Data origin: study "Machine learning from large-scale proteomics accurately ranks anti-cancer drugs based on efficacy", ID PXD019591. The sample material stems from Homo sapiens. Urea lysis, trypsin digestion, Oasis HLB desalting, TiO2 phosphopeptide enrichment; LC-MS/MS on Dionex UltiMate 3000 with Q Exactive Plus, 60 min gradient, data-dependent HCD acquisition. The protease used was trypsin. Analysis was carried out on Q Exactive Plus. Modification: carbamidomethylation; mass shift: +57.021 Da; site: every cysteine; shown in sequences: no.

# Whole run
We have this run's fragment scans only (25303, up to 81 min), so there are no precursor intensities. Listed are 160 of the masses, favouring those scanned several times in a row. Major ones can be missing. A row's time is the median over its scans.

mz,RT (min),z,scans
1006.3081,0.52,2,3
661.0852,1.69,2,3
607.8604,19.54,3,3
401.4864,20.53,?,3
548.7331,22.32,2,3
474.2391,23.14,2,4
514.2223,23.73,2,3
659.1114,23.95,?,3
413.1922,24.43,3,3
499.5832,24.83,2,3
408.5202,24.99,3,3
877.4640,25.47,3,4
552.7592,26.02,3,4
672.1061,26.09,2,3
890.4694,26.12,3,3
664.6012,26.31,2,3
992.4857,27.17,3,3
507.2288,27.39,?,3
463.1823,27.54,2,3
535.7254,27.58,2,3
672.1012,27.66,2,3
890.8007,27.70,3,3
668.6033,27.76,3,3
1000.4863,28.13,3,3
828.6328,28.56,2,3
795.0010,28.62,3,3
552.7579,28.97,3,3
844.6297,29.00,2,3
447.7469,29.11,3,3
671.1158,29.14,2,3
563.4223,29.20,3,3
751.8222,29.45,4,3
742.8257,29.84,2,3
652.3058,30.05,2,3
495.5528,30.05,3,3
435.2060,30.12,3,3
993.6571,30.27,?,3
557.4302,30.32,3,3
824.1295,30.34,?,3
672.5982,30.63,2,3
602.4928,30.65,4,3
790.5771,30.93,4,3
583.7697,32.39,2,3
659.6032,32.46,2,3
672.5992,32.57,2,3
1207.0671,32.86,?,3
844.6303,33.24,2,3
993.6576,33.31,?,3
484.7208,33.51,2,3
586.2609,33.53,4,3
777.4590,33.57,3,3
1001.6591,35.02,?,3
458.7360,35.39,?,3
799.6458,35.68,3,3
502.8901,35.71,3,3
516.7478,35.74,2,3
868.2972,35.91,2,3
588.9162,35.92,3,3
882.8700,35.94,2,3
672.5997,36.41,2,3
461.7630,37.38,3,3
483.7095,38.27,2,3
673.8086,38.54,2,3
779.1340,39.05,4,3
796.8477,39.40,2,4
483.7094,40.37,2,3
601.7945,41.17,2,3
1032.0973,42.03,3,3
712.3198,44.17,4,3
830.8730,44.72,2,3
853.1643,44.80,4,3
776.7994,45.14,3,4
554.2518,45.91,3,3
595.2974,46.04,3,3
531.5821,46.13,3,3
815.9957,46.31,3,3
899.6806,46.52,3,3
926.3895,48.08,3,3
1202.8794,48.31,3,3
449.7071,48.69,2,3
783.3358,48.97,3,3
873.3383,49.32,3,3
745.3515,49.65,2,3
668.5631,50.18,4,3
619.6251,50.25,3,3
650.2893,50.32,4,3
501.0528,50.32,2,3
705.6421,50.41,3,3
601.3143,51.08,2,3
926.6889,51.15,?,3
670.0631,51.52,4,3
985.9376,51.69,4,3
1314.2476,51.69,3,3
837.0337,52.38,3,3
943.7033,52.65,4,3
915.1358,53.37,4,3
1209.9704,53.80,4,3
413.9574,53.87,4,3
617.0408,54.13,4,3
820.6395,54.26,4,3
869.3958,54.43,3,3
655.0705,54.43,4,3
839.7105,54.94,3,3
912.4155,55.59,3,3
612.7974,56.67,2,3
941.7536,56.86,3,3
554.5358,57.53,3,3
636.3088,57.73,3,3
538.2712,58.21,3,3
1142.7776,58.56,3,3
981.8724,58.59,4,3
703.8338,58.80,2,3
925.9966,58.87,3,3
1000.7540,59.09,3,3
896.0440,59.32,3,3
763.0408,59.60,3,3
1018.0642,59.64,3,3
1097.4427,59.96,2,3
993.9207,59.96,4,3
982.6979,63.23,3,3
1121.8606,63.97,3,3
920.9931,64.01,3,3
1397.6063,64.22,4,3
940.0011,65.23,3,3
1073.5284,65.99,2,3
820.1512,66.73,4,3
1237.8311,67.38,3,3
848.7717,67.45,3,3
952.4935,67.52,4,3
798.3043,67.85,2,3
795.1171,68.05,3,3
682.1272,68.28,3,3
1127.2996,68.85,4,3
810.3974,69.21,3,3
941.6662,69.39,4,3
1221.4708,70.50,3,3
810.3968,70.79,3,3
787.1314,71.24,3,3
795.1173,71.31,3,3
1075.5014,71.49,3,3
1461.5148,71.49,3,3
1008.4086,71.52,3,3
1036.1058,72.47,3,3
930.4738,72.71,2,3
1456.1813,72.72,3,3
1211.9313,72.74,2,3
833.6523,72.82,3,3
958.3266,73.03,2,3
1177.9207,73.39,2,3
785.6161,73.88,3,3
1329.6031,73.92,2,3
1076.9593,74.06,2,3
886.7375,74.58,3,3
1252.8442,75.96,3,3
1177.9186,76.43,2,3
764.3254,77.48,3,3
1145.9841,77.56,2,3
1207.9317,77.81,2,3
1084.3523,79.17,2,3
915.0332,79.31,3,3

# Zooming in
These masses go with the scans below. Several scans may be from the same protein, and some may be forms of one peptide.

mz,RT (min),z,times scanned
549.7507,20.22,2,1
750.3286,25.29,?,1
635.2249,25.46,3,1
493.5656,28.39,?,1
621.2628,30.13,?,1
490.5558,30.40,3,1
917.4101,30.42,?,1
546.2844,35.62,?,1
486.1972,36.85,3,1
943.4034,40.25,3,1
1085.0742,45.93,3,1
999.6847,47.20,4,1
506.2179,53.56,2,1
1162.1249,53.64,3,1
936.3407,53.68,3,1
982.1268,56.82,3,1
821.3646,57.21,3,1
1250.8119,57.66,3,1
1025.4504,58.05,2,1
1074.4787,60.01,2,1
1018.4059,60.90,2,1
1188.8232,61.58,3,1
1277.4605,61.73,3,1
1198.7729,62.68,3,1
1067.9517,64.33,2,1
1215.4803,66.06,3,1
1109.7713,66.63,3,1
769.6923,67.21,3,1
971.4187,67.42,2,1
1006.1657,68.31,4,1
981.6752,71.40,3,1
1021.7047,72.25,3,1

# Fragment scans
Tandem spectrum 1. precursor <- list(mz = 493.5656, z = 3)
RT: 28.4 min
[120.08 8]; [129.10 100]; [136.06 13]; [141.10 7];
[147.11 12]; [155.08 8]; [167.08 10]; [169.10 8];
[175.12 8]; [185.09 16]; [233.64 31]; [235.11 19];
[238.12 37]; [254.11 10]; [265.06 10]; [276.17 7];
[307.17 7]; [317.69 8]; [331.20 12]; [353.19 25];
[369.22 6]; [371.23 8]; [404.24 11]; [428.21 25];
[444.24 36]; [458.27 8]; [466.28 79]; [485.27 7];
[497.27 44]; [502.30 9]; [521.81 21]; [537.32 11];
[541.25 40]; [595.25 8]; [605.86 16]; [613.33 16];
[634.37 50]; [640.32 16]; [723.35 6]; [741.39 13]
Putative peptide: KLEGGQQVGMHS(+79.97)K - 99%
From: Serine/threonine-protein kinase Nek9 (NEK9, Q8TD19)
What each peak is:
129.10 y1-H2O
147.11 y1
307.17 b6++
353.19 y3-H3PO4
371.23 b3
485.27 b5
541.25 y5-H3PO4
613.33 b6
640.32 y6-H3PO4
741.39 b7

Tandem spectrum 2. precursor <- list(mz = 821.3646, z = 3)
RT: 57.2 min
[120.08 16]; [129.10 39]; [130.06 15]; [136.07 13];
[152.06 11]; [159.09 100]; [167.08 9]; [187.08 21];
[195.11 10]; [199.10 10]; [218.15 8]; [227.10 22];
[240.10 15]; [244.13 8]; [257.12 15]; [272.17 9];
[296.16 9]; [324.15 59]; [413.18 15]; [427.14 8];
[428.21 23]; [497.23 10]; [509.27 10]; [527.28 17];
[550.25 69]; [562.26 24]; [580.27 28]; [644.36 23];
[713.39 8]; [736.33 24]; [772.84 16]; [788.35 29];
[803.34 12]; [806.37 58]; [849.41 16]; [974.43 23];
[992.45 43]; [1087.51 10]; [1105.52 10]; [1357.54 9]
Putative peptide: QQPPEPEWIGDGESTS(+79.97)PSDKVV - 80%; QQPPEPEWIGDGES(+79.97)TSPSDKVV - 5%; something unlisted - 15%
These differ only in where the modification sits.
From: ATP-binding cassette sub-family F member 1 (ABCF1, Q8NE71)
What each peak is for the leading candidate:
159.09 W immonium
195.11 PP internal
227.10 PE internal
240.10 b2-NH3
244.13 DK internal
257.12 b2
324.15 PPE internal
413.18 PEW internal
428.21 PSDK internal
527.28 PSDKV internal
550.25 PPEPE internal
562.26 b5-H2O
580.27 b5
644.36 y6
713.39 y7-H3PO4
736.33 PPEPEW internal
788.35 b7-H2O
806.37 b7
974.43 b8-H2O
992.45 b8
1087.51 b9-H2O
1105.52 b9
1357.54 y13

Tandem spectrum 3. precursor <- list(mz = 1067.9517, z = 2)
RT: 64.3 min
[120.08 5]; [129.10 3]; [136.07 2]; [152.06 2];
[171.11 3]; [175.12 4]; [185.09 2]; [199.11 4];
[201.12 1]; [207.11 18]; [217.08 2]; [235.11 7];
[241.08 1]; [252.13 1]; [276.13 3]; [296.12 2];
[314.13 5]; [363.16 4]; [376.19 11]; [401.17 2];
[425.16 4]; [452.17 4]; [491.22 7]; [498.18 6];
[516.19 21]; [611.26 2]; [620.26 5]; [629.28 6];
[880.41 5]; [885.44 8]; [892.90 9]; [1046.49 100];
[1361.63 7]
Putative peptide: SFQPTDSDIPS(+79.97)FLEDSNR - 90%
From: Transmembrane protein 94 (TMEM94, Q12767)
What each peak is:
120.08 F immonium
171.11 PT-CO internal
175.12 y1
199.11 PT internal
207.11 a2
217.08 TD internal
235.11 b2
276.13 FQ internal
296.12 PTD-H2O internal
314.13 PTD internal
363.16 b3
376.19 y3
401.17 PTDS internal
491.22 y4
516.19 PTDSD internal
620.26 y5
629.28 y10++
880.41 y7
1046.49 y9-H3PO4
1361.63 y12-H3PO4

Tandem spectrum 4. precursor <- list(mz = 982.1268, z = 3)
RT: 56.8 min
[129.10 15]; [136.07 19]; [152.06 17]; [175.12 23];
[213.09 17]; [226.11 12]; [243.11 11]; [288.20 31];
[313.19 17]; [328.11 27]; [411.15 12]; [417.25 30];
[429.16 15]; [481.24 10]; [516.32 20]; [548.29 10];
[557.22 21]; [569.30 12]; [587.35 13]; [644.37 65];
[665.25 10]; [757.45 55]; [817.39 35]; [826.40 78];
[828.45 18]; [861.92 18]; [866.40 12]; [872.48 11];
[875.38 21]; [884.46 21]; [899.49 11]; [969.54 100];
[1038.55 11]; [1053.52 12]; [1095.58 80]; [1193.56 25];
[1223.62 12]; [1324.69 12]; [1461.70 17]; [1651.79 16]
Putative peptide: ALQAGQLENQAAPDDTQGS(+79.97)PDLGAVELR - 99%
From: Serine/threonine-protein kinase N1 (PKN1, Q16512)
What each peak is:
175.12 y1
213.09 PD internal
288.20 y2
313.19 b3
328.11 PDD internal
417.25 y3
429.16 PDDT internal
516.32 y4
548.29 y11-H3PO4++
557.22 PDDTQ internal
569.30 b6
587.35 y5
644.37 y6
757.45 y7
826.40 y16-H3PO4++
861.92 y17-H3PO4++
872.48 y8
875.38 y16++
969.54 y9
1038.55 y10-H3PO4
1053.52 b10
1095.58 y11-H3PO4
1193.56 y11
1223.62 y12-H3PO4
1324.69 y13-H3PO4
1651.79 y16-H3PO4

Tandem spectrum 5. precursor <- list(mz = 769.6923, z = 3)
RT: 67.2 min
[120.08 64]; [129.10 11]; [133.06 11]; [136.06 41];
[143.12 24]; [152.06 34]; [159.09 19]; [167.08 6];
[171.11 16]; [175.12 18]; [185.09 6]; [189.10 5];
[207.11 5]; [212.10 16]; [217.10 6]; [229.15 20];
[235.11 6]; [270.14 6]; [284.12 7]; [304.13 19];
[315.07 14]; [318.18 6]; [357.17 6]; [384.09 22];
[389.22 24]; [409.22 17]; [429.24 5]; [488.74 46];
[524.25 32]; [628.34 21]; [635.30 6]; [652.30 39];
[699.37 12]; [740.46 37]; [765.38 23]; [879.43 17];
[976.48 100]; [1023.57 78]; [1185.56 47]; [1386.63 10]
Putative peptide: GLFSTS(+79.97)VLGGSSSAPNLQDYAR - 20%; GLFSTSVLGGSS(+79.97)SAPNLQDYAR - 20%; GLFSTSVLGGS(+79.97)SSAPNLQDYAR - 15%; GLFS(+79.97)TSVLGGSSSAPNLQDYAR - 15%; something unlisted - 30%
These differ only in where the modification sits.
From: Inositol hexakisphosphate and diphosphoinositol-pentakisphosphate kinase 2 (PPIP5K2, O43314), if the peptide is right
What each peak is for the leading candidate:
120.08 F immonium
143.12 a2
171.11 b2
175.12 y1
207.11 FS-CO internal
212.10 PN internal
217.10 FS-H2O internal
235.11 FS internal
318.18 b3
357.17 LQD internal
409.22 y3
488.74 y8++
524.25 y4
652.30 y5
765.38 y6
879.43 y7
976.48 y8

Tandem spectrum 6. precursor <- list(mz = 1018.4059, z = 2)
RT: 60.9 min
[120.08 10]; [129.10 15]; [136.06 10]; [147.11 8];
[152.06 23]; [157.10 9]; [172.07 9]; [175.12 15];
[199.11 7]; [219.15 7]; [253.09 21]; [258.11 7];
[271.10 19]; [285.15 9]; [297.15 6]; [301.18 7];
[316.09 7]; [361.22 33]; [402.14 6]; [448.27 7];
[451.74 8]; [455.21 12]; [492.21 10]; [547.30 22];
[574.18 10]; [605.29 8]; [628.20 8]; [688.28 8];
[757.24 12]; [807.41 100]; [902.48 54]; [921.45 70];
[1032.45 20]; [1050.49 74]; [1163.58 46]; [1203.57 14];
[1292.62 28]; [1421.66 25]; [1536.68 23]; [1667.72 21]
Putative peptide: NS(+79.97)SMDEEIENPYWSVR - 60%; NSS(+79.97)MDEEIENPYWSVR - 40%
These differ only in where the modification sits.
From: Dixin (DIXDC1, Q155Q3)
What each peak is for the leading candidate:
175.12 y1
271.10 b3-H3PO4
361.22 y3
402.14 b4-H3PO4
547.30 y4
807.41 y6
921.45 y7
1050.49 y8
1163.58 y9
1292.62 y10
1421.66 y11
1536.68 y12
1667.72 y13

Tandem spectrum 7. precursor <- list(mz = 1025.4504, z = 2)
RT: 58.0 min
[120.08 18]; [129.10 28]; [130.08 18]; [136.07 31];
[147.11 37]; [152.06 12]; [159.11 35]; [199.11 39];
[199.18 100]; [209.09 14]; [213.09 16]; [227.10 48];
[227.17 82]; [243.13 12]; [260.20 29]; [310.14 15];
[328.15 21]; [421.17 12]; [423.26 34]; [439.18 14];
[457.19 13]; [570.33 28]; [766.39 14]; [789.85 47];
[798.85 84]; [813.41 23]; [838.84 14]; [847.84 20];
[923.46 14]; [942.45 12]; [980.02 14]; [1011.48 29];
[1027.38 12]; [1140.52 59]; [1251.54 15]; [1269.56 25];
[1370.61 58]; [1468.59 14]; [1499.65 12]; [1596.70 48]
Putative peptide: ILEPETEES(+79.97)ENEFYIK - 99%
From: Mis18-binding protein 1 (MIS18BP1, Q6P0N0)
What each peak is:
120.08 F immonium
129.10 y1-H2O
130.08 y1-NH3
136.07 Y immonium
147.11 y1
199.11 EP-CO internal
199.18 a2
209.09 EP-H2O internal
227.10 EP internal
227.17 b2
243.13 LE internal
260.20 y2
310.14 PET-H2O internal
328.15 PET internal
423.26 y3
457.19 EPET internal
570.33 y4
798.85 y13-H3PO4++
813.41 y6
838.84 y13-H2O++
847.84 y13++
942.45 y7
1011.48 y8-H3PO4
1140.52 y9-H3PO4
1269.56 y10-H3PO4
1370.61 y11-H3PO4
1468.59 y11
1499.65 y12-H3PO4
1596.70 y13-H3PO4

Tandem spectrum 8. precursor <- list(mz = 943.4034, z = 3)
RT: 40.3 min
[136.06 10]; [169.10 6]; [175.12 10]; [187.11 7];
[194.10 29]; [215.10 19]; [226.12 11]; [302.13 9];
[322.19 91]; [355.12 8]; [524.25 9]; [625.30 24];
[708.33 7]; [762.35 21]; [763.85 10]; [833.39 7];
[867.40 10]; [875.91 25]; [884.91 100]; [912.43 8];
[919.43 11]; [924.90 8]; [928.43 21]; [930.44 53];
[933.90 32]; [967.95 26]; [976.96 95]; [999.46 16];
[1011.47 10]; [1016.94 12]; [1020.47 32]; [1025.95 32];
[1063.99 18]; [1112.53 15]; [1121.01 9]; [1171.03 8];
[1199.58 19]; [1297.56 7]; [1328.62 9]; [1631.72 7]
Putative peptide: VDSSTNSSPSPQQSESLS(+79.97)PAHTSDFR - 99%
From: B-cell CLL/lymphoma 7 protein family member B (BCL7B, Q9BQE9)
What each peak is:
169.10 PA internal
175.12 y1
187.11 a2
215.10 b2
226.12 PQ internal
302.13 b3
322.19 y2
625.30 y5
708.33 y13-H3PO4++
762.35 y6
833.39 y7
884.91 y16-H3PO4++
912.43 y8-H2O
924.90 y16-H2O++
928.43 y17-H3PO4++
930.44 y8
933.90 y16++
976.96 y18-H3PO4++
999.46 y9-H3PO4
1016.94 y18-H2O++
1020.47 y19-H3PO4++
1025.95 y18++
1063.99 y20-H3PO4++
1121.01 y21-H3PO4++
1199.58 y11-H3PO4
1297.56 y11
1328.62 y12-H3PO4

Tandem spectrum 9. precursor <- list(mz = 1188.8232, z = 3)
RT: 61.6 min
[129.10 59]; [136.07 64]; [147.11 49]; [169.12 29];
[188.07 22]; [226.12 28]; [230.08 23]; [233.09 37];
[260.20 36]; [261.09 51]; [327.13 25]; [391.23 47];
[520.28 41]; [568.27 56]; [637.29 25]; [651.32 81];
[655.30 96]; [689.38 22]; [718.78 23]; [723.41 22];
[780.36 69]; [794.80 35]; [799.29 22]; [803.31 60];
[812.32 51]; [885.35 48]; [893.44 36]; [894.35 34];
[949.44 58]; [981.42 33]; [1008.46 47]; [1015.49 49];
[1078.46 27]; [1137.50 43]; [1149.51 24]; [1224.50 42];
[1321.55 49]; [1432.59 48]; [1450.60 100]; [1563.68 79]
Putative peptide: STEHLSPNDNENDTSYVIES(+79.97)DEDLEMEMLK - 99%
From: Bifunctional 3'-5' exonuclease/ATP-dependent helicase WRN (WRN, Q14191)
What each peak is:
129.10 y1-H2O
136.07 Y immonium
147.11 y1
230.08 ND internal
233.09 EM-CO internal
260.20 y2
261.09 EM internal
327.13 PND internal
391.23 y3
520.28 y4
568.27 b5
637.29 b6-H2O
651.32 y5
655.30 b6
718.78 b13-NH3++
780.36 y6
812.32 b15-H2O++
893.44 y7
894.35 b16-NH3++
981.42 b9
1008.46 y8
1137.50 y9
1224.50 b11
1321.55 y11-H3PO4
1450.60 y12-H3PO4
1563.68 y13-H3PO4

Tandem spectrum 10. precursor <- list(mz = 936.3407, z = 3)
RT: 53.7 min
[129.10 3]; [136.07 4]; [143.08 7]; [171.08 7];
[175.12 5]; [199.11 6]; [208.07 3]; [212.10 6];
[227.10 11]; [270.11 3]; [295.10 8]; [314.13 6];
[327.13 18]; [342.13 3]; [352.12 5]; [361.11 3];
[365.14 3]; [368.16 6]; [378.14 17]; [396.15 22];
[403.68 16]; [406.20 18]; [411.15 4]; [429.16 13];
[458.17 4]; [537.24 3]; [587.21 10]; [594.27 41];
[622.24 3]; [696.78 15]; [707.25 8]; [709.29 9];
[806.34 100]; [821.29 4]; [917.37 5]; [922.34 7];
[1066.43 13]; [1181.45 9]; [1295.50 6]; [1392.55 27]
Putative peptide: (-17.03)-QNS(+79.97)TPESDYDNTPNDMEPDGMGSSR - 50%; (-17.03)-QNST(+79.97)PESDYDNTPNDMEPDGMGSSR - 30%; (-17.03)-QNSTPESDY(+79.97)DNTPNDMEPDGMGSSR - 10%; (-17.03)-QNSTPESDYDNT(+79.97)PNDMEPDGMGSSR - 5%
These differ only in where the modification sits.
From: ARF GTPase-activating protein GIT2 (GIT2, Q14161)
What each peak is for the leading candidate:
175.12 y1
199.11 TP internal
208.07 b2-H2O
212.10 PN internal
227.10 PE internal
270.11 PDG internal
295.10 b3-H3PO4
314.13 PES internal
327.13 PND internal
342.13 EPD internal
361.11 NDM internal
396.15 b4-H3PO4
403.68 y8++
406.20 y4
429.16 PESD internal
458.17 PNDM internal
537.24 y5
587.21 PNDME internal
594.27 y6
622.24 b6-H3PO4
696.78 y13++
707.25 PESDYD internal
709.29 y7
806.34 y8
917.37 y9-H2O
1066.43 y10
1181.45 y11
1295.50 y12
1392.55 y13

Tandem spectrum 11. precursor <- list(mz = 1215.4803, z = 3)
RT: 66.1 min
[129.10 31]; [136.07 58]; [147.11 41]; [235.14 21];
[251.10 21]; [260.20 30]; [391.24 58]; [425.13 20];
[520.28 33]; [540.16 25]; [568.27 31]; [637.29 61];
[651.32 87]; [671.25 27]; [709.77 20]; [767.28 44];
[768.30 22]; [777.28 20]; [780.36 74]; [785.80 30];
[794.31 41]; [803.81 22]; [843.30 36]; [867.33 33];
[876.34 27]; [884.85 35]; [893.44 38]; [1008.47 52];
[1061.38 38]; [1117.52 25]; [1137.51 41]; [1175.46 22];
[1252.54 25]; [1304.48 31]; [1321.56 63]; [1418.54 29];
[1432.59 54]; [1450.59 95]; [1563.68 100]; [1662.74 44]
Compared with scan 9, this peptide measures about 79.97 Da heavier. Shared peaks include scan 9's y2, y3, y4, y5, y6, y7, y8 and y9. Moved by the same mass: that scan's b9 to 1061.38, b11 to 1304.48.
Putative peptide: STEHLS(+79.97)PNDNENDTSYVIES(+79.97)DEDLEMEMLK - 99%
From: Bifunctional 3'-5' exonuclease/ATP-dependent helicase WRN (WRN, Q14191)
What each peak is:
129.10 y1-H2O
136.07 Y immonium
147.11 y1
251.10 SY internal
260.20 y2
391.24 y3
520.28 y4
568.27 b5
637.29 b6-H3PO4
651.32 y5
709.77 b12++
767.28 b13++
780.36 y6
893.44 y7
1008.47 y8
1061.38 b9
1137.51 y9
1252.54 y10
1304.48 b11
1321.56 y11-H3PO4
1450.59 y12-H3PO4
1563.68 y13-H3PO4
1662.74 y14-H3PO4

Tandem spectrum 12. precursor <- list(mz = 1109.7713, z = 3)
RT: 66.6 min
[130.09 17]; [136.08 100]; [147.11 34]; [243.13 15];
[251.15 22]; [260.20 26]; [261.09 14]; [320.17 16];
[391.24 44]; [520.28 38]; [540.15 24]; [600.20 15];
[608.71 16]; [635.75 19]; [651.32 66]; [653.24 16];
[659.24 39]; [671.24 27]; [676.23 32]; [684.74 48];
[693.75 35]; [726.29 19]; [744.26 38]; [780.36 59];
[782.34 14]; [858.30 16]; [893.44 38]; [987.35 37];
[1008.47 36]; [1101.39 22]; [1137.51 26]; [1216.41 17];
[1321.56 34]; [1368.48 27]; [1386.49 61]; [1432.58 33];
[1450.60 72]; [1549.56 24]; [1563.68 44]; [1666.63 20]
Against scan 9, the neutral mass is about 237.16 Da lighter. Shared peaks include scan 9's y2, y3, y4, y5, y6, y7, y8 and y9. Moved by the same mass: scan 9's b9 to 744.26 (b6 here), b11 to 987.35 (b8 here).
Putative peptide: HLS(+79.97)PNDNENDTSYVIES(+79.97)DEDLEMEMLK - 99%
From: Bifunctional 3'-5' exonuclease/ATP-dependent helicase WRN (WRN, Q14191)
What each peak is:
130.09 y1-NH3
136.08 Y immonium
147.11 y1
243.13 IE internal
251.15 b2
260.20 y2
261.09 EM internal
320.17 b3-H3PO4
391.24 y3
520.28 y4
600.20 b10-NH3++
608.71 b10++
651.32 y5
659.24 b11++
693.75 b12-H2O++
744.26 b6
780.36 y6
782.34 y13-H3PO4++
858.30 b7
893.44 y7
987.35 b8
1008.47 y8
1101.39 b9
1137.51 y9
1216.41 b10
1321.56 y11-H3PO4
1386.49 b12-H2O
1450.60 y12-H3PO4
1549.56 b13-H2O
1563.68 y13-H3PO4
1666.63 b14

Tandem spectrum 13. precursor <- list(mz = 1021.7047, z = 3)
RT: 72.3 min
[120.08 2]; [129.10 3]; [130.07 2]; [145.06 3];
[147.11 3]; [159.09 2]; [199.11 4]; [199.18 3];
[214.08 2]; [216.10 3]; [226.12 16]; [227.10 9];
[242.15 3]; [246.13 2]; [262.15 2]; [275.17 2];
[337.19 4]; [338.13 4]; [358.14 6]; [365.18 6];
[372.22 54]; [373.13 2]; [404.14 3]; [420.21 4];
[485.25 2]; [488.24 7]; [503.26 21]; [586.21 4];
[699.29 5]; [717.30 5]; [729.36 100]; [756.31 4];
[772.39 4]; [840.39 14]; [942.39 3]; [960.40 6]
Putative peptide: SGSQEDLGWCLS(+79.97)S(+79.97)S(+79.97)DDELQPEMPQK - 65%; SGS(+79.97)QEDLGWCLS(+79.97)SS(+79.97)DDELQPEMPQK - 5%; something unlisted - 30%
These differ only in where the modification sits.
From: Tyrosyl-DNA phosphodiesterase 1 (TDP1, Q9NUW8), if the peptide is right
What each peak is for the leading candidate:
129.10 y1-H2O
145.06 b2
147.11 y1
159.09 W immonium
199.11 PE-CO internal
214.08 b3-H2O
216.10 SQ internal
226.12 QP internal
227.10 PE internal
242.15 LQ internal
275.17 y2
358.14 PEM internal
365.18 y6++
372.22 y3
373.13 QED internal
404.14 GWC internal
420.21 y7-H2O++
485.25 y4-H2O
503.26 y4
586.21 b6-H2O
699.29 b7-H2O
717.30 b7
729.36 y6
756.31 b8-H2O
840.39 y7-NH3
942.39 b9-H2O
960.40 b9

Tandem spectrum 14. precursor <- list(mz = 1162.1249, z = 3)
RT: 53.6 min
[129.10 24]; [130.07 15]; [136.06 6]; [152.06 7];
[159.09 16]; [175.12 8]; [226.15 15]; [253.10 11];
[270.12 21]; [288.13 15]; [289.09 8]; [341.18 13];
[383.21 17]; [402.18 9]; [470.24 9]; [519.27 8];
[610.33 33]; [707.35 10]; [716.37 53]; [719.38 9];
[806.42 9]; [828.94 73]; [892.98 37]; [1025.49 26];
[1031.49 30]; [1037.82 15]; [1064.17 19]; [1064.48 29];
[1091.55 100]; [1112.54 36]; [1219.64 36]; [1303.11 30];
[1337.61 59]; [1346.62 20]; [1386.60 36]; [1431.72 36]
Putative peptide: WTIS(+79.97)S(+79.97)S(+79.97)DES(+79.97)EEEKPKPDKPSTSSLLCAR - 70%; something unlisted - 30%
From: Tyrosyl-DNA phosphodiesterase 1 (TDP1, Q9NUW8), if the peptide is right
What each peak is:
159.09 W immonium
175.12 y1
226.15 KP internal
270.12 b2-H2O
288.13 b2
341.18 KPD internal
383.21 b3-H2O
470.24 b4-H3PO4
519.27 y4
610.33 y11++
707.35 y13-H2O++
716.37 y13++
719.38 y6
806.42 y7
828.94 y15++
892.98 y16++
1091.55 y10
1219.64 y11
1431.72 y13

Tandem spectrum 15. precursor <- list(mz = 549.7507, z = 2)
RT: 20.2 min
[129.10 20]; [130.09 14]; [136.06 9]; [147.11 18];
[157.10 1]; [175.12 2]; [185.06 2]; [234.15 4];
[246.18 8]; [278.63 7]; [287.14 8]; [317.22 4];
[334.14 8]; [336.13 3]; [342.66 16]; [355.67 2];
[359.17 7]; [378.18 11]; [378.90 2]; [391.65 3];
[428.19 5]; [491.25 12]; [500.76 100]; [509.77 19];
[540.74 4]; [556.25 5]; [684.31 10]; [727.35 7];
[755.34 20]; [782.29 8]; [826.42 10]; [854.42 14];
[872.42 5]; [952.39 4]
Putative peptide: RSDS(+79.97)QQAVK - 85%; RS(+79.97)DSQQAVK - 15%
These differ only in where the modification sits.
From: Sorting nexin-17 (SNX17, Q15036)
What each peak is for the leading candidate:
129.10 y1-H2O
130.09 y1-NH3
147.11 y1
246.18 y2
278.63 b5-H3PO4++
317.22 y3
342.66 b6-H3PO4++
359.17 b3
378.18 b7-H3PO4++
391.65 b6++
500.76 p-H3PO4++
540.74 p-H2O++
556.25 b5-H3PO4
684.31 b6-H3PO4
755.34 b7-H3PO4
782.29 b6
854.42 b8-H3PO4
952.39 b8

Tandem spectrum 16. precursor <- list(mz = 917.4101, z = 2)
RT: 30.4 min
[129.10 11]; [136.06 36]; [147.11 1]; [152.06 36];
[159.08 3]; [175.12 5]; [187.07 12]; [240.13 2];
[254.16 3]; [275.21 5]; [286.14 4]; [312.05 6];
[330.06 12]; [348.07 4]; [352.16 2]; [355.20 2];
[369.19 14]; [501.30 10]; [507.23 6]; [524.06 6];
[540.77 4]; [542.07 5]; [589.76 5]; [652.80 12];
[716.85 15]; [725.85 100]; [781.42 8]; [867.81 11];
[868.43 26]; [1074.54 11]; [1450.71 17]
Putative peptide: GEVPGGSAHYGGPS(+79.97)PEKK - 90%
From: ATP-dependent DNA helicase Q5 (RECQL5, O94762)
What each peak is:
129.10 y1-H2O
147.11 y1
159.08 a2
187.07 b2
275.21 y2
286.14 b3
355.20 PEK internal
501.30 y4
507.23 PGGSAH internal
725.85 y15-H3PO4++
781.42 y8-H3PO4
1450.71 y15-H3PO4

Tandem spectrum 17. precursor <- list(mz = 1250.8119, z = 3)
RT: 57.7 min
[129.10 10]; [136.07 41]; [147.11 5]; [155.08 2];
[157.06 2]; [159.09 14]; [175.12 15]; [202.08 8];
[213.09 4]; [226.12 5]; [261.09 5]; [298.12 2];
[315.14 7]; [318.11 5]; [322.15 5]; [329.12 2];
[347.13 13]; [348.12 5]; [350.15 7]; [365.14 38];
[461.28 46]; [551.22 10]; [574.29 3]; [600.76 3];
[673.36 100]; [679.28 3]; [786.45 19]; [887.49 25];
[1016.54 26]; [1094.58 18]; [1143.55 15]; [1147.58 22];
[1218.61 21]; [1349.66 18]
Putative peptide: NSYWQCSECDQAGSS(+79.97)DMEADMAMETLPDGTKR - 30%; NSYWQCSECDQAGS(+79.97)SDMEADMAMETLPDGTKR - 30%; NSYWQCS(+79.97)ECDQAGSSDMEADMAMETLPDGTKR - 25%
These differ only in where the modification sits.
From: PHD finger protein 14 (PHF14, O94880)
What each peak is for the leading candidate:
136.07 Y immonium
159.09 W immonium
175.12 y1
202.08 b2
213.09 PD internal
261.09 ME internal
315.14 WQ internal
318.11 ADM internal
322.15 YW-CO internal
347.13 b3-H2O
348.12 b3-NH3
350.15 YW internal
365.14 b3
461.28 y4
551.22 b4
574.29 y10++
673.36 y6
679.28 b5
786.45 y7
887.49 y8
1016.54 y9
1147.58 y10
1218.61 y11
1349.66 y12

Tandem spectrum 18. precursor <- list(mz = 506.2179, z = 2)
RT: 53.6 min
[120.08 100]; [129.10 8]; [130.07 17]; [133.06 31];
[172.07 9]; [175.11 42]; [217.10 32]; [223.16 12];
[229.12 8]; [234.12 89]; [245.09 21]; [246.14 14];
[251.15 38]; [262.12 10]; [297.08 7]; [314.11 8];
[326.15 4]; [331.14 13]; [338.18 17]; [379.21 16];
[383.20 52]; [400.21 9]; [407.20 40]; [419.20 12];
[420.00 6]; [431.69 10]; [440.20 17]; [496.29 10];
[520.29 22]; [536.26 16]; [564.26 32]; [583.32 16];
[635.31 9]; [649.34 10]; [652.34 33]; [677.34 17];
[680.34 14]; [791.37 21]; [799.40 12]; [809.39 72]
Putative peptide: no confident match

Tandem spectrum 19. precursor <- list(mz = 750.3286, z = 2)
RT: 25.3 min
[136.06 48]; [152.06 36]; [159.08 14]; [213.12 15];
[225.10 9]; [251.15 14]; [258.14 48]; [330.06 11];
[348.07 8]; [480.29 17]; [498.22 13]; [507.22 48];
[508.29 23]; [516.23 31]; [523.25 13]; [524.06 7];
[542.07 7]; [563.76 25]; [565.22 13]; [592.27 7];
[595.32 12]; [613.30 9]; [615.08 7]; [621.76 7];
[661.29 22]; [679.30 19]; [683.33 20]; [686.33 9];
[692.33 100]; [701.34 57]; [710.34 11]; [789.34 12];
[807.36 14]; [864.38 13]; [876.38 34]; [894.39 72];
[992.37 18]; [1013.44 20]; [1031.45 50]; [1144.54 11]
Putative peptide: SAVLHSQSS(+79.97)SSSSR - 75%; SAVLHSQS(+79.97)SSSSSR - 15%
These differ only in where the modification sits.
From: Chromodomain-helicase-DNA-binding protein 1-like (CHD1L, Q86WJ1)
What each peak is for the leading candidate:
159.08 b2
225.10 HS internal
251.15 LH internal
258.14 b3
480.29 a5
508.29 b5
516.23 y10-H3PO4++
523.25 y5
565.22 y10++
592.27 y6-H3PO4
595.32 b6
621.76 y11++
679.30 y7-H3PO4
701.34 p-H3PO4++
807.36 y8-H3PO4
894.39 y9-H3PO4
992.37 y9
1031.45 y10-H3PO4
1144.54 y11-H3PO4

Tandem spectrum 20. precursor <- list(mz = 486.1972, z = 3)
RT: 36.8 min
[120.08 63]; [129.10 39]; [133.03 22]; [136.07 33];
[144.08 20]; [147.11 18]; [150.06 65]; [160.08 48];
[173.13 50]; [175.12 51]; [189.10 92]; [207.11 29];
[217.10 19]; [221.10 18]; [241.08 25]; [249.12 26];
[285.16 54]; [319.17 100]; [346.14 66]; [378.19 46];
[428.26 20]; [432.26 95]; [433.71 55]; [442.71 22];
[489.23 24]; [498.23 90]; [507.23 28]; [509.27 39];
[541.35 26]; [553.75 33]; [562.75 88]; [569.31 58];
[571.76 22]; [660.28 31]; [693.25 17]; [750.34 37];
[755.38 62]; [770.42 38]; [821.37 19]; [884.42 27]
Putative peptide: S(+79.97)FEEEGEHLGSR - 99%
From: Oxysterol-binding protein-related protein 1 (OSBPL1A, Q9BXW6)
What each peak is:
120.08 F immonium
175.12 y1
217.10 b2-H3PO4
285.16 y5++
319.17 y3
346.14 b3-H3PO4
378.19 y7++
432.26 y4
433.71 y8-H2O++
442.71 y8++
498.23 y9-H2O++
507.23 y9++
562.75 y10-H2O++
569.31 y5
571.76 y10++
755.38 y7
884.42 y8

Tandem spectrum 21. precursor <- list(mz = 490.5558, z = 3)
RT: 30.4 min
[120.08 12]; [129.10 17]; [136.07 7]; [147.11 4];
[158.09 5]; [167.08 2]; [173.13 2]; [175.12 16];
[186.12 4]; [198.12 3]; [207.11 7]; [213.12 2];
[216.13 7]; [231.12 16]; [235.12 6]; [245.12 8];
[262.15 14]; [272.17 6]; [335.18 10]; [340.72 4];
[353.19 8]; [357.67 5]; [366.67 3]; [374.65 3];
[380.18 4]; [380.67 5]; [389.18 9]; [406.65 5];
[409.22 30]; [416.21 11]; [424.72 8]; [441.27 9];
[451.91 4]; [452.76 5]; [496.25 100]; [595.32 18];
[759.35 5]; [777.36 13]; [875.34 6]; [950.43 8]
Putative peptide: SKHPS(+79.97)GSNVSFSR - 70%; SKHPSGS(+79.97)NVSFSR - 30%
These differ only in where the modification sits.
From: Transmembrane protein 94 (TMEM94, Q12767)
What each peak is for the leading candidate:
120.08 F immonium
158.09 y1-NH3
175.12 y1
198.12 b2-H2O
216.13 b2
235.12 HP internal
245.12 y2-NH3
262.15 y2
335.18 b3-H2O
353.19 b3
389.18 b8-H3PO4++
409.22 y3
496.25 y4
595.32 y5
777.36 b8-H3PO4
875.34 b8

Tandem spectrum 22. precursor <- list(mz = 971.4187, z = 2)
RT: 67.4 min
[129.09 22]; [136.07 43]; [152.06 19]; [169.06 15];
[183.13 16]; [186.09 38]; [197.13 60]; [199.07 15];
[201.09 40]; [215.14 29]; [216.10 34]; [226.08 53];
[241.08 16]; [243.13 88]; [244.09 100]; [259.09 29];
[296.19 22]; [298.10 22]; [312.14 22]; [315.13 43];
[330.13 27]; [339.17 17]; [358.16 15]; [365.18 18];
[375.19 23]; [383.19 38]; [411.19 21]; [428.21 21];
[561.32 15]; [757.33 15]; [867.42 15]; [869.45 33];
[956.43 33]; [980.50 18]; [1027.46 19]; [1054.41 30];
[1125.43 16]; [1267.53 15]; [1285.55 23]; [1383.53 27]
Putative peptide: IT(+79.97)VNGDSSAEAEELANEI - 45%; ITVNGDSS(+79.97)AEAEELANEI - 25%; ITVNGDS(+79.97)SAEAEELANEI - 20%
These differ only in where the modification sits.
From: N-alpha-acetyltransferase 15, NatA auxiliary subunit (NAA15, Q9BXJ9)
What each peak is for the leading candidate:
197.13 b2-H3PO4
243.13 y2-H2O
296.19 b3-H3PO4
315.13 ANE internal
330.13 EAE internal
358.16 y3-NH3
375.19 y3
428.21 y4-H2O
956.43 b10-H3PO4
1027.46 b11-H3PO4
1054.41 b10
1125.43 b11
1285.55 b13-H3PO4
1383.53 b13

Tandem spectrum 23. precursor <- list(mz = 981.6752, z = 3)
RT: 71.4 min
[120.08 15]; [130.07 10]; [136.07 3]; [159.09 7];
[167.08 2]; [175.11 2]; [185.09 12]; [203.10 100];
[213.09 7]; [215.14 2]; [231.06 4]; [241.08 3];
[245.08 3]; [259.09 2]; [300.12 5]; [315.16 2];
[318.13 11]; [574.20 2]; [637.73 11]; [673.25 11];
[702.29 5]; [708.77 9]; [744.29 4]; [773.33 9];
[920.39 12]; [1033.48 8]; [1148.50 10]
Putative peptide: AKDEEEAFLDWS(+79.97)DDDDDDDDGFDPS - 90%
From: Probable ATP-dependent RNA helicase DDX10 (DDX10, Q13206)
What each peak is:
120.08 F immonium
159.09 W immonium
185.09 y2-H2O
203.10 y2
213.09 DP internal
231.06 DD internal
241.08 EE-H2O internal
245.08 DE internal
259.09 EE internal
300.12 y3-H2O
315.16 b3
318.13 y3
702.29 b6
773.33 b7
920.39 b8
1033.48 b9
1148.50 b10

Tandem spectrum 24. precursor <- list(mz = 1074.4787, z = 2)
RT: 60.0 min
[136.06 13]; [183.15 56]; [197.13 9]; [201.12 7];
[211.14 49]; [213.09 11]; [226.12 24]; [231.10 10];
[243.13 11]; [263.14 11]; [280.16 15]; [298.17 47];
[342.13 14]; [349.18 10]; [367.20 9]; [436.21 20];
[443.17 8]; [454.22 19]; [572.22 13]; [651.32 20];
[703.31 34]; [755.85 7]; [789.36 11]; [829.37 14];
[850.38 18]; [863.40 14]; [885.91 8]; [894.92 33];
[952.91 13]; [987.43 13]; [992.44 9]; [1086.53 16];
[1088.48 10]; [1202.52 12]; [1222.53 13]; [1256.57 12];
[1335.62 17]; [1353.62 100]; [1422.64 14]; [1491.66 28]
Putative peptide: GSVPLSSS(+79.97)PPATHFPDETEI - 75%; GSVPLS(+79.97)SSPPATHFPDETEI - 10%; GSVPLSS(+79.97)SPPATHFPDETEI - 5%
These differ only in where the modification sits.
From: DNA topoisomerase 2-alpha (TOP2A, P11388)
What each peak is for the leading candidate:
226.12 b3-H2O
243.13 y2-H2O
280.16 PLS-H2O internal
298.17 PLS internal
342.13 PDE internal
367.20 PPAT internal
443.17 PDET internal
572.22 PDETE internal
651.32 PPATHF internal
703.31 y6
850.38 y7
952.91 y17++
987.43 y8
1088.48 y9
1256.57 y11
1335.62 y12-H2O
1353.62 y12
1422.64 y13-H3PO4

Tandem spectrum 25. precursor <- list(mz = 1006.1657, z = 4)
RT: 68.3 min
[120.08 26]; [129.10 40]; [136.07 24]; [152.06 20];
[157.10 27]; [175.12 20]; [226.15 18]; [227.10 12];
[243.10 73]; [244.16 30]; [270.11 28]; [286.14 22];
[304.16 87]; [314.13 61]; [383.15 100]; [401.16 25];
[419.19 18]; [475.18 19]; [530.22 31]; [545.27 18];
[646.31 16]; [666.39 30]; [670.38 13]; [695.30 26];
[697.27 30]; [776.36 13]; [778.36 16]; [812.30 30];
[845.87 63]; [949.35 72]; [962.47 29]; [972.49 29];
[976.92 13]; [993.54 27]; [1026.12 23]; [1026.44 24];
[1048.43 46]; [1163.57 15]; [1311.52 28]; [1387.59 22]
Putative peptide: (+42.01)-AEASFGSSS(+79.97)PVGSLSSEDHDFDPTAEMLVHDYDDER - 45%; (+42.01)-AEASFGSSSPVGSLS(+79.97)SEDHDFDPTAEMLVHDYDDER - 10%; (+42.01)-AEASFGSSSPVGS(+79.97)LSSEDHDFDPTAEMLVHDYDDER - 10%; (+42.01)-AEASFGSS(+79.97)SPVGSLSSEDHDFDPTAEMLVHDYDDER - 10%; something unlisted - 25%
These differ only in where the modification sits.
From: Mesoderm induction early response protein 3 (MIER3, Q7Z3K6), if the peptide is right
What each peak is for the leading candidate:
120.08 F immonium
129.10 VG-CO internal
157.10 VG internal
175.12 y1
243.10 b2
286.14 a3
304.16 y2
314.13 b3
383.15 b4-H2O
401.16 b4
419.19 y3
475.18 y7++
530.22 b5-H2O
697.27 y5
812.30 y6
845.87 y14++
949.35 y7
976.92 y16++
1048.43 y8

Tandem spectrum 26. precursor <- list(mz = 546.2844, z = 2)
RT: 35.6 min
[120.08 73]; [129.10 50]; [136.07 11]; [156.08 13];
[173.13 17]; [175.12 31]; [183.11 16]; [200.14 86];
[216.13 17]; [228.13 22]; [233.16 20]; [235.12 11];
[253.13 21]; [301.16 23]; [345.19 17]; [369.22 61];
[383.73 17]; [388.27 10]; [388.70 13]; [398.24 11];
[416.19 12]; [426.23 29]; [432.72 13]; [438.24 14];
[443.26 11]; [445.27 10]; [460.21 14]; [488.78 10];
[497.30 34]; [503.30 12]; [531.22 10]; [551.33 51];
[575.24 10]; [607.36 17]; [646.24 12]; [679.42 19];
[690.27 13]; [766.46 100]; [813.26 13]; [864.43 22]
Putative peptide: NISKLS(+79.97)PPR - 99%
From: Mis18-binding protein 1 (MIS18BP1, Q6P0N0)
What each peak is:
175.12 y1
200.14 a2
216.13 SK internal
228.13 b2
369.22 y3
383.73 y7-H3PO4++
426.23 b4-NH3
432.72 y7++
438.24 y4-H3PO4
443.26 b4
497.30 p-H3PO4++
551.33 y5-H3PO4
679.42 y6-H3PO4
766.46 y7-H3PO4
864.43 y7

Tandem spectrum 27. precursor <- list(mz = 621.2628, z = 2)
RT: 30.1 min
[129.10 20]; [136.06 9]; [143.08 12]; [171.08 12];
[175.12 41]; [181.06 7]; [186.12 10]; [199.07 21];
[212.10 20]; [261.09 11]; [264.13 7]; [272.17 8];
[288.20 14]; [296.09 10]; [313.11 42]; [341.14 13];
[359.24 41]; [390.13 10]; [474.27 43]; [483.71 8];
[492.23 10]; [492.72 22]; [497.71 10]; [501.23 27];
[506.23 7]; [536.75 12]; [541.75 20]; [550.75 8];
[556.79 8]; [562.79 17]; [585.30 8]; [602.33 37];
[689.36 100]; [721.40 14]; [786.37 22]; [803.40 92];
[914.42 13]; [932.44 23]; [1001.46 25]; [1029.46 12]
Putative peptide: AAS(+79.97)ENSQDALR - 99%
From: DNA-binding protein Ikaros (IKZF1, Q13422)
What each peak is:
143.08 b2
175.12 y1
212.10 b3-H3PO4
288.20 y2
341.14 b4-H3PO4
359.24 y3
474.27 y4
501.23 y9-H3PO4++
536.75 y10-H3PO4++
585.30 y5-NH3
602.33 y5
689.36 y6
786.37 y7-NH3
803.40 y7
914.42 y8-H2O
932.44 y8
1001.46 y9-H3PO4

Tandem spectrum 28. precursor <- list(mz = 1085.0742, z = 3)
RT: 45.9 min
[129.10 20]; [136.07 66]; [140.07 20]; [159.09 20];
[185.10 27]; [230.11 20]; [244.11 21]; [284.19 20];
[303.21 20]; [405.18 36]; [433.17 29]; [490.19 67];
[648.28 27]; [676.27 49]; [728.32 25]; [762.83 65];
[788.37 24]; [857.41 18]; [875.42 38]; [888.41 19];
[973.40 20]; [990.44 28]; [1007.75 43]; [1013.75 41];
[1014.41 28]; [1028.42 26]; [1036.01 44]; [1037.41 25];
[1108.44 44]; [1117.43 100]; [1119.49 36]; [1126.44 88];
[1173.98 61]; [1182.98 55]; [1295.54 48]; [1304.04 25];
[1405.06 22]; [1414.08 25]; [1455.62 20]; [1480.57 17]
Putative peptide: QTGYGWICQECDSSS(+79.97)S(+79.97)KEDENEAERK - 10%; QTGYGWICQECDSS(+79.97)S(+79.97)SKEDENEAERK - 10%; QTGYGWICQECDS(+79.97)S(+79.97)SSKEDENEAERK - 10%; QTGYGWICQECDSS(+79.97)SS(+79.97)KEDENEAERK - 10%; something unlisted - 60%
These differ only in where the modification sits.
From: PHD finger protein 14 (PHF14, O94880), if the peptide is right
What each peak is for the leading candidate:
129.10 y1-H2O
136.07 Y immonium
159.09 W immonium
230.11 b2
303.21 y2
433.17 b4-NH3
490.19 b5-NH3
676.27 b6-NH3
788.37 b7-H2O
857.41 y7-H2O
875.42 y7
990.44 y8
1119.49 y9
1480.57 b12-H2O

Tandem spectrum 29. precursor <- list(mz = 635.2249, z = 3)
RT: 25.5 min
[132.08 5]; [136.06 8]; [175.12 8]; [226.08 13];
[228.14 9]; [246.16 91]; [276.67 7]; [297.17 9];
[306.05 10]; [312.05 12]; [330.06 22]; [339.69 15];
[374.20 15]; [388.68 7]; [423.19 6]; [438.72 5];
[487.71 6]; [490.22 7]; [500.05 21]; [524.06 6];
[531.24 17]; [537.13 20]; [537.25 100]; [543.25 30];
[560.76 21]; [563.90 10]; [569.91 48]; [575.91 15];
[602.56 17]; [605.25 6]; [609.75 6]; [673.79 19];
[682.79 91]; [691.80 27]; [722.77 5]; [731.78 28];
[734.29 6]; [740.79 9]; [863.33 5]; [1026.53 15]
Putative peptide: RAS(+79.97)VRGS(+79.97)S(+79.97)EEDEDAR - 95%
From: LEM domain-containing protein 2 (LEMD2, Q8NC56)
What each peak is:
175.12 y1
228.14 b2
246.16 y2
276.67 b5-H3PO4++
297.17 b3-H3PO4
388.68 b7-H3PO4++
490.22 y4
602.56 p-H3PO4+++
605.25 y5
734.29 y6
863.33 y7

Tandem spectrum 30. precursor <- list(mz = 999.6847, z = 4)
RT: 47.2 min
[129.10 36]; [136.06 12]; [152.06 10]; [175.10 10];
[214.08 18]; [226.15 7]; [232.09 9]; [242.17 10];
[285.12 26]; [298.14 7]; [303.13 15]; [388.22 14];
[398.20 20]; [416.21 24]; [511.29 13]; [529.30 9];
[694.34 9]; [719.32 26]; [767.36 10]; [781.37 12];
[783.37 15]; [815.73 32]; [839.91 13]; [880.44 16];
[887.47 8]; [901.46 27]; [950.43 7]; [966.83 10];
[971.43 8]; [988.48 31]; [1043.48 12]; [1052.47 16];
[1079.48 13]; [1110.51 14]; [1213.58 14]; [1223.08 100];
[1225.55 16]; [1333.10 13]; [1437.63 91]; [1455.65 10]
Putative peptide: SGSALLQSQS(+79.97)S(+79.97)TEDPKDEPAELKPDSEDLSSQSSASK - 20%; SGSALLQS(+79.97)QSS(+79.97)TEDPKDEPAELKPDSEDLSSQSSASK - 20%; SGSALLQS(+79.97)QS(+79.97)STEDPKDEPAELKPDSEDLSSQSSASK - 20%; SGSALLQSQS(+79.97)ST(+79.97)EDPKDEPAELKPDSEDLSSQSSASK - 10%; something unlisted - 30%
These differ only in where the modification sits.
From: E3 ubiquitin-protein ligase BRE1A (RNF20, Q5VTR2), if the peptide is right
What each peak is for the leading candidate:
129.10 y1-H2O
214.08 b3-H2O
226.15 PK internal
232.09 b3
285.12 b4-H2O
298.14 EPA internal
303.13 b4
388.22 a5
398.20 b5-H2O
416.21 b5
511.29 b6-H2O
529.30 b6
694.34 y7
719.32 y14++
781.37 y8
783.37 y15++
815.73 y23+++
839.91 y16++
988.48 y19++
1110.51 y21++
1223.08 y23++
1225.55 y12
1437.63 y14

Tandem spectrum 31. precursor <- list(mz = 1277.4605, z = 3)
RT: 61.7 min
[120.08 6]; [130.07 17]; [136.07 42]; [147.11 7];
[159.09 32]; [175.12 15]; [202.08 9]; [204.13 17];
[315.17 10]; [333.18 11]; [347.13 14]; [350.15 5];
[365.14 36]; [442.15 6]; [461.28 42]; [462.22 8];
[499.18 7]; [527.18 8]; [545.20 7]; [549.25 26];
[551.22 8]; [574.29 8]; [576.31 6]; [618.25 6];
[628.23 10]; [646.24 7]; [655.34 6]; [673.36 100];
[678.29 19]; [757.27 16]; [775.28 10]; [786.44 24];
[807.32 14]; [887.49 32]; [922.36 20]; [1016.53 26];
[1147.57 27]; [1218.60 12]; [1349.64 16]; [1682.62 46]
Putative peptide: NSYWQCS(+79.97)ECDQAGSS(+79.97)DMEADMAMETLPDGTKR - 35%; NSYWQCS(+79.97)ECDQAGS(+79.97)SDMEADMAMETLPDGTKR - 30%; NSYWQCSECDQAGS(+79.97)S(+79.97)DMEADMAMETLPDGTKR - 25%
These differ only in where the modification sits.
From: PHD finger protein 14 (PHF14, O94880)
What each peak is for the leading candidate:
136.07 Y immonium
159.09 W immonium
175.12 y1
202.08 b2
347.13 b3-H2O
350.15 YW internal
365.14 b3
461.28 y4
551.22 b4
574.29 y10++
576.31 y5
655.34 y6-H2O
673.36 y6
786.44 y7
887.49 y8
1016.53 y9
1147.57 y10
1218.60 y11
1349.64 y12

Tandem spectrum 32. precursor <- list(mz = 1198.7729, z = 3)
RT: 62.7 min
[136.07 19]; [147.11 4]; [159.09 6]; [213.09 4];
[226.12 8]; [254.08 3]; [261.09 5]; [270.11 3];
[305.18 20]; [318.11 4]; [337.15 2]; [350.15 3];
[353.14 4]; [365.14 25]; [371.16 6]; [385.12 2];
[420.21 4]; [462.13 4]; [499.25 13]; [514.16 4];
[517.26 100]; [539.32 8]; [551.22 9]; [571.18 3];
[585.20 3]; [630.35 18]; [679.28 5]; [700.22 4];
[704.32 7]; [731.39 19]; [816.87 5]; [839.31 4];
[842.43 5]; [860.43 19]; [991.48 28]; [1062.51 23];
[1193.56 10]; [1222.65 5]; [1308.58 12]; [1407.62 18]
Putative peptide: NSYWQCSECDQAGSS(+79.97)DMEADMAMETLPDGTK - 35%; NSYWQCSECDQAGS(+79.97)SDMEADMAMETLPDGTK - 35%; NSYWQCS(+79.97)ECDQAGSSDMEADMAMETLPDGTK - 30%
These differ only in where the modification sits.
From: PHD finger protein 14 (PHF14, O94880)
What each peak is for the leading candidate:
136.07 Y immonium
147.11 y1
159.09 W immonium
213.09 PD internal
261.09 ME internal
270.11 PDG internal
305.18 y3
318.11 ADM internal
337.15 a3
350.15 YW internal
365.14 b3
371.16 PDGT internal
420.21 y4
499.25 y5-H2O
517.26 y5
551.22 b4
630.35 y6
679.28 b5
731.39 y7
839.31 b6
842.43 y8-H2O
860.43 y8
991.48 y9
1062.51 y10
1193.56 y11
1308.58 y12

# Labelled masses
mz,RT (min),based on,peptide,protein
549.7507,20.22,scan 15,RSDS(+79.97)QQAVK (site uncertain),SNX17
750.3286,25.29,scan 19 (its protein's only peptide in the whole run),SAVLHSQSS(+79.97)SSSSR (site uncertain),CHD1L (rests on one peptide)
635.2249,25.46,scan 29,RAS(+79.97)VRGS(+79.97)S(+79.97)EEDEDAR,LEMD2
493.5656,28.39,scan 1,KLEGGQQVGMHS(+79.97)K,NEK9
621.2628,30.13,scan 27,AAS(+79.97)ENSQDALR,IKZF1
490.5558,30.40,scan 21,SKHPS(+79.97)GSNVSFSR (site uncertain),TMEM94
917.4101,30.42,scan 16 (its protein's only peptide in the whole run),GEVPGGSAHYGGPS(+79.97)PEKK,RECQL5 (rests on one peptide)
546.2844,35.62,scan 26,NISKLS(+79.97)PPR,MIS18BP1
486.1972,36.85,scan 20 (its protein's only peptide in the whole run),S(+79.97)FEEEGEHLGSR,OSBPL1A (rests on one peptide)
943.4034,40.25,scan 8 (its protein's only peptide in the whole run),VDSSTNSSPSPQQSESLS(+79.97)PAHTSDFR,BCL7B (rests on one peptide)
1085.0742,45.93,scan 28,QTGYGWICQECDSSS(+79.97)S(+79.97)KEDENEAERK (only a guess),"PHF14, if the peptide is right"
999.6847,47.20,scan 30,SGSALLQSQS(+79.97)S(+79.97)TEDPKDEPAELKPDSEDLSSQSSASK (only a guess),"RNF20, if the peptide is right"
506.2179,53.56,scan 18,unlabelled,-
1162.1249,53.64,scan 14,WTIS(+79.97)S(+79.97)S(+79.97)DES(+79.97)EEEKPKPDKPSTSSLLCAR (uncertain),"TDP1, if the peptide is right"
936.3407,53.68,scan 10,(-17.03)-QNS(+79.97)TPESDYDNTPNDMEPDGMGSSR (site uncertain),GIT2
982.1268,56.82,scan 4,ALQAGQLENQAAPDDTQGS(+79.97)PDLGAVELR,PKN1
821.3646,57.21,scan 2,QQPPEPEWIGDGESTS(+79.97)PSDKVV (site uncertain),ABCF1
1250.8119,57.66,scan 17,NSYWQCSECDQAGSS(+79.97)DMEADMAMETLPDGTKR (site uncertain),PHF14
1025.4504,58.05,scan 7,ILEPETEES(+79.97)ENEFYIK,MIS18BP1
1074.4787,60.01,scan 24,GSVPLSSS(+79.97)PPATHFPDETEI (site uncertain),TOP2A
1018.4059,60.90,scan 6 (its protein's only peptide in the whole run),NS(+79.97)SMDEEIENPYWSVR (site uncertain),DIXDC1 (rests on one peptide)
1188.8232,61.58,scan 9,STEHLSPNDNENDTSYVIES(+79.97)DEDLEMEMLK,WRN
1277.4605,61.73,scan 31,NSYWQCS(+79.97)ECDQAGSS(+79.97)DMEADMAMETLPDGTKR (site uncertain),PHF14
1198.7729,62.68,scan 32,NSYWQCSECDQAGSS(+79.97)DMEADMAMETLPDGTK (site uncertain),PHF14
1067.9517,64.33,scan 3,SFQPTDSDIPS(+79.97)FLEDSNR,TMEM94
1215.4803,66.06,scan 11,STEHLS(+79.97)PNDNENDTSYVIES(+79.97)DEDLEMEMLK,WRN
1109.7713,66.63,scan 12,HLS(+79.97)PNDNENDTSYVIES(+79.97)DEDLEMEMLK,WRN
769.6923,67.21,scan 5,GLFSTS(+79.97)VLGGSSSAPNLQDYAR (only a guess),"PPIP5K2, if the peptide is right"
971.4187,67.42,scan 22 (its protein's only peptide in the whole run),IT(+79.97)VNGDSSAEAEELANEI (site uncertain),NAA15 (rests on one peptide)
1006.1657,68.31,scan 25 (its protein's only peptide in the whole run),(+42.01)-AEASFGSSS(+79.97)PVGSLSSEDHDFDPTAEMLVHDYDDER (only a guess),"MIER3, if the peptide is right (rests on one peptide)"
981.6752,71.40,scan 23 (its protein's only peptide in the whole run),AKDEEEAFLDWS(+79.97)DDDDDDDDGFDPS,DDX10 (rests on one peptide)
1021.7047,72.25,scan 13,SGSQEDLGWCLS(+79.97)S(+79.97)S(+79.97)DDELQPEMPQK (uncertain),"TDP1, if the peptide is right"

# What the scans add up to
- Scans 3 and 21: 2 peptides of Transmembrane protein 94 (TMEM94, Q12767). These scans cover residues 509-521 and 931-948 of its 1356 residues.
- Scans 7 and 26: 2 peptides of Mis18-binding protein 1 (MIS18BP1, Q6P0N0). These scans cover residues 360-368 and 816-831 of its 1132 residues.
- Scans 9, 11 and 12: 2 peptides of Bifunctional 3'-5' exonuclease/ATP-dependent helicase WRN (WRN, Q14191). These scans cover residues 421-450 of its 1432 residues.
- Scans 17, 31 and 32: 2 peptides of PHD finger protein 14 (PHF14, O94880). These scans cover residues 768-799 of its 948 residues. Scan 28 may belong here too.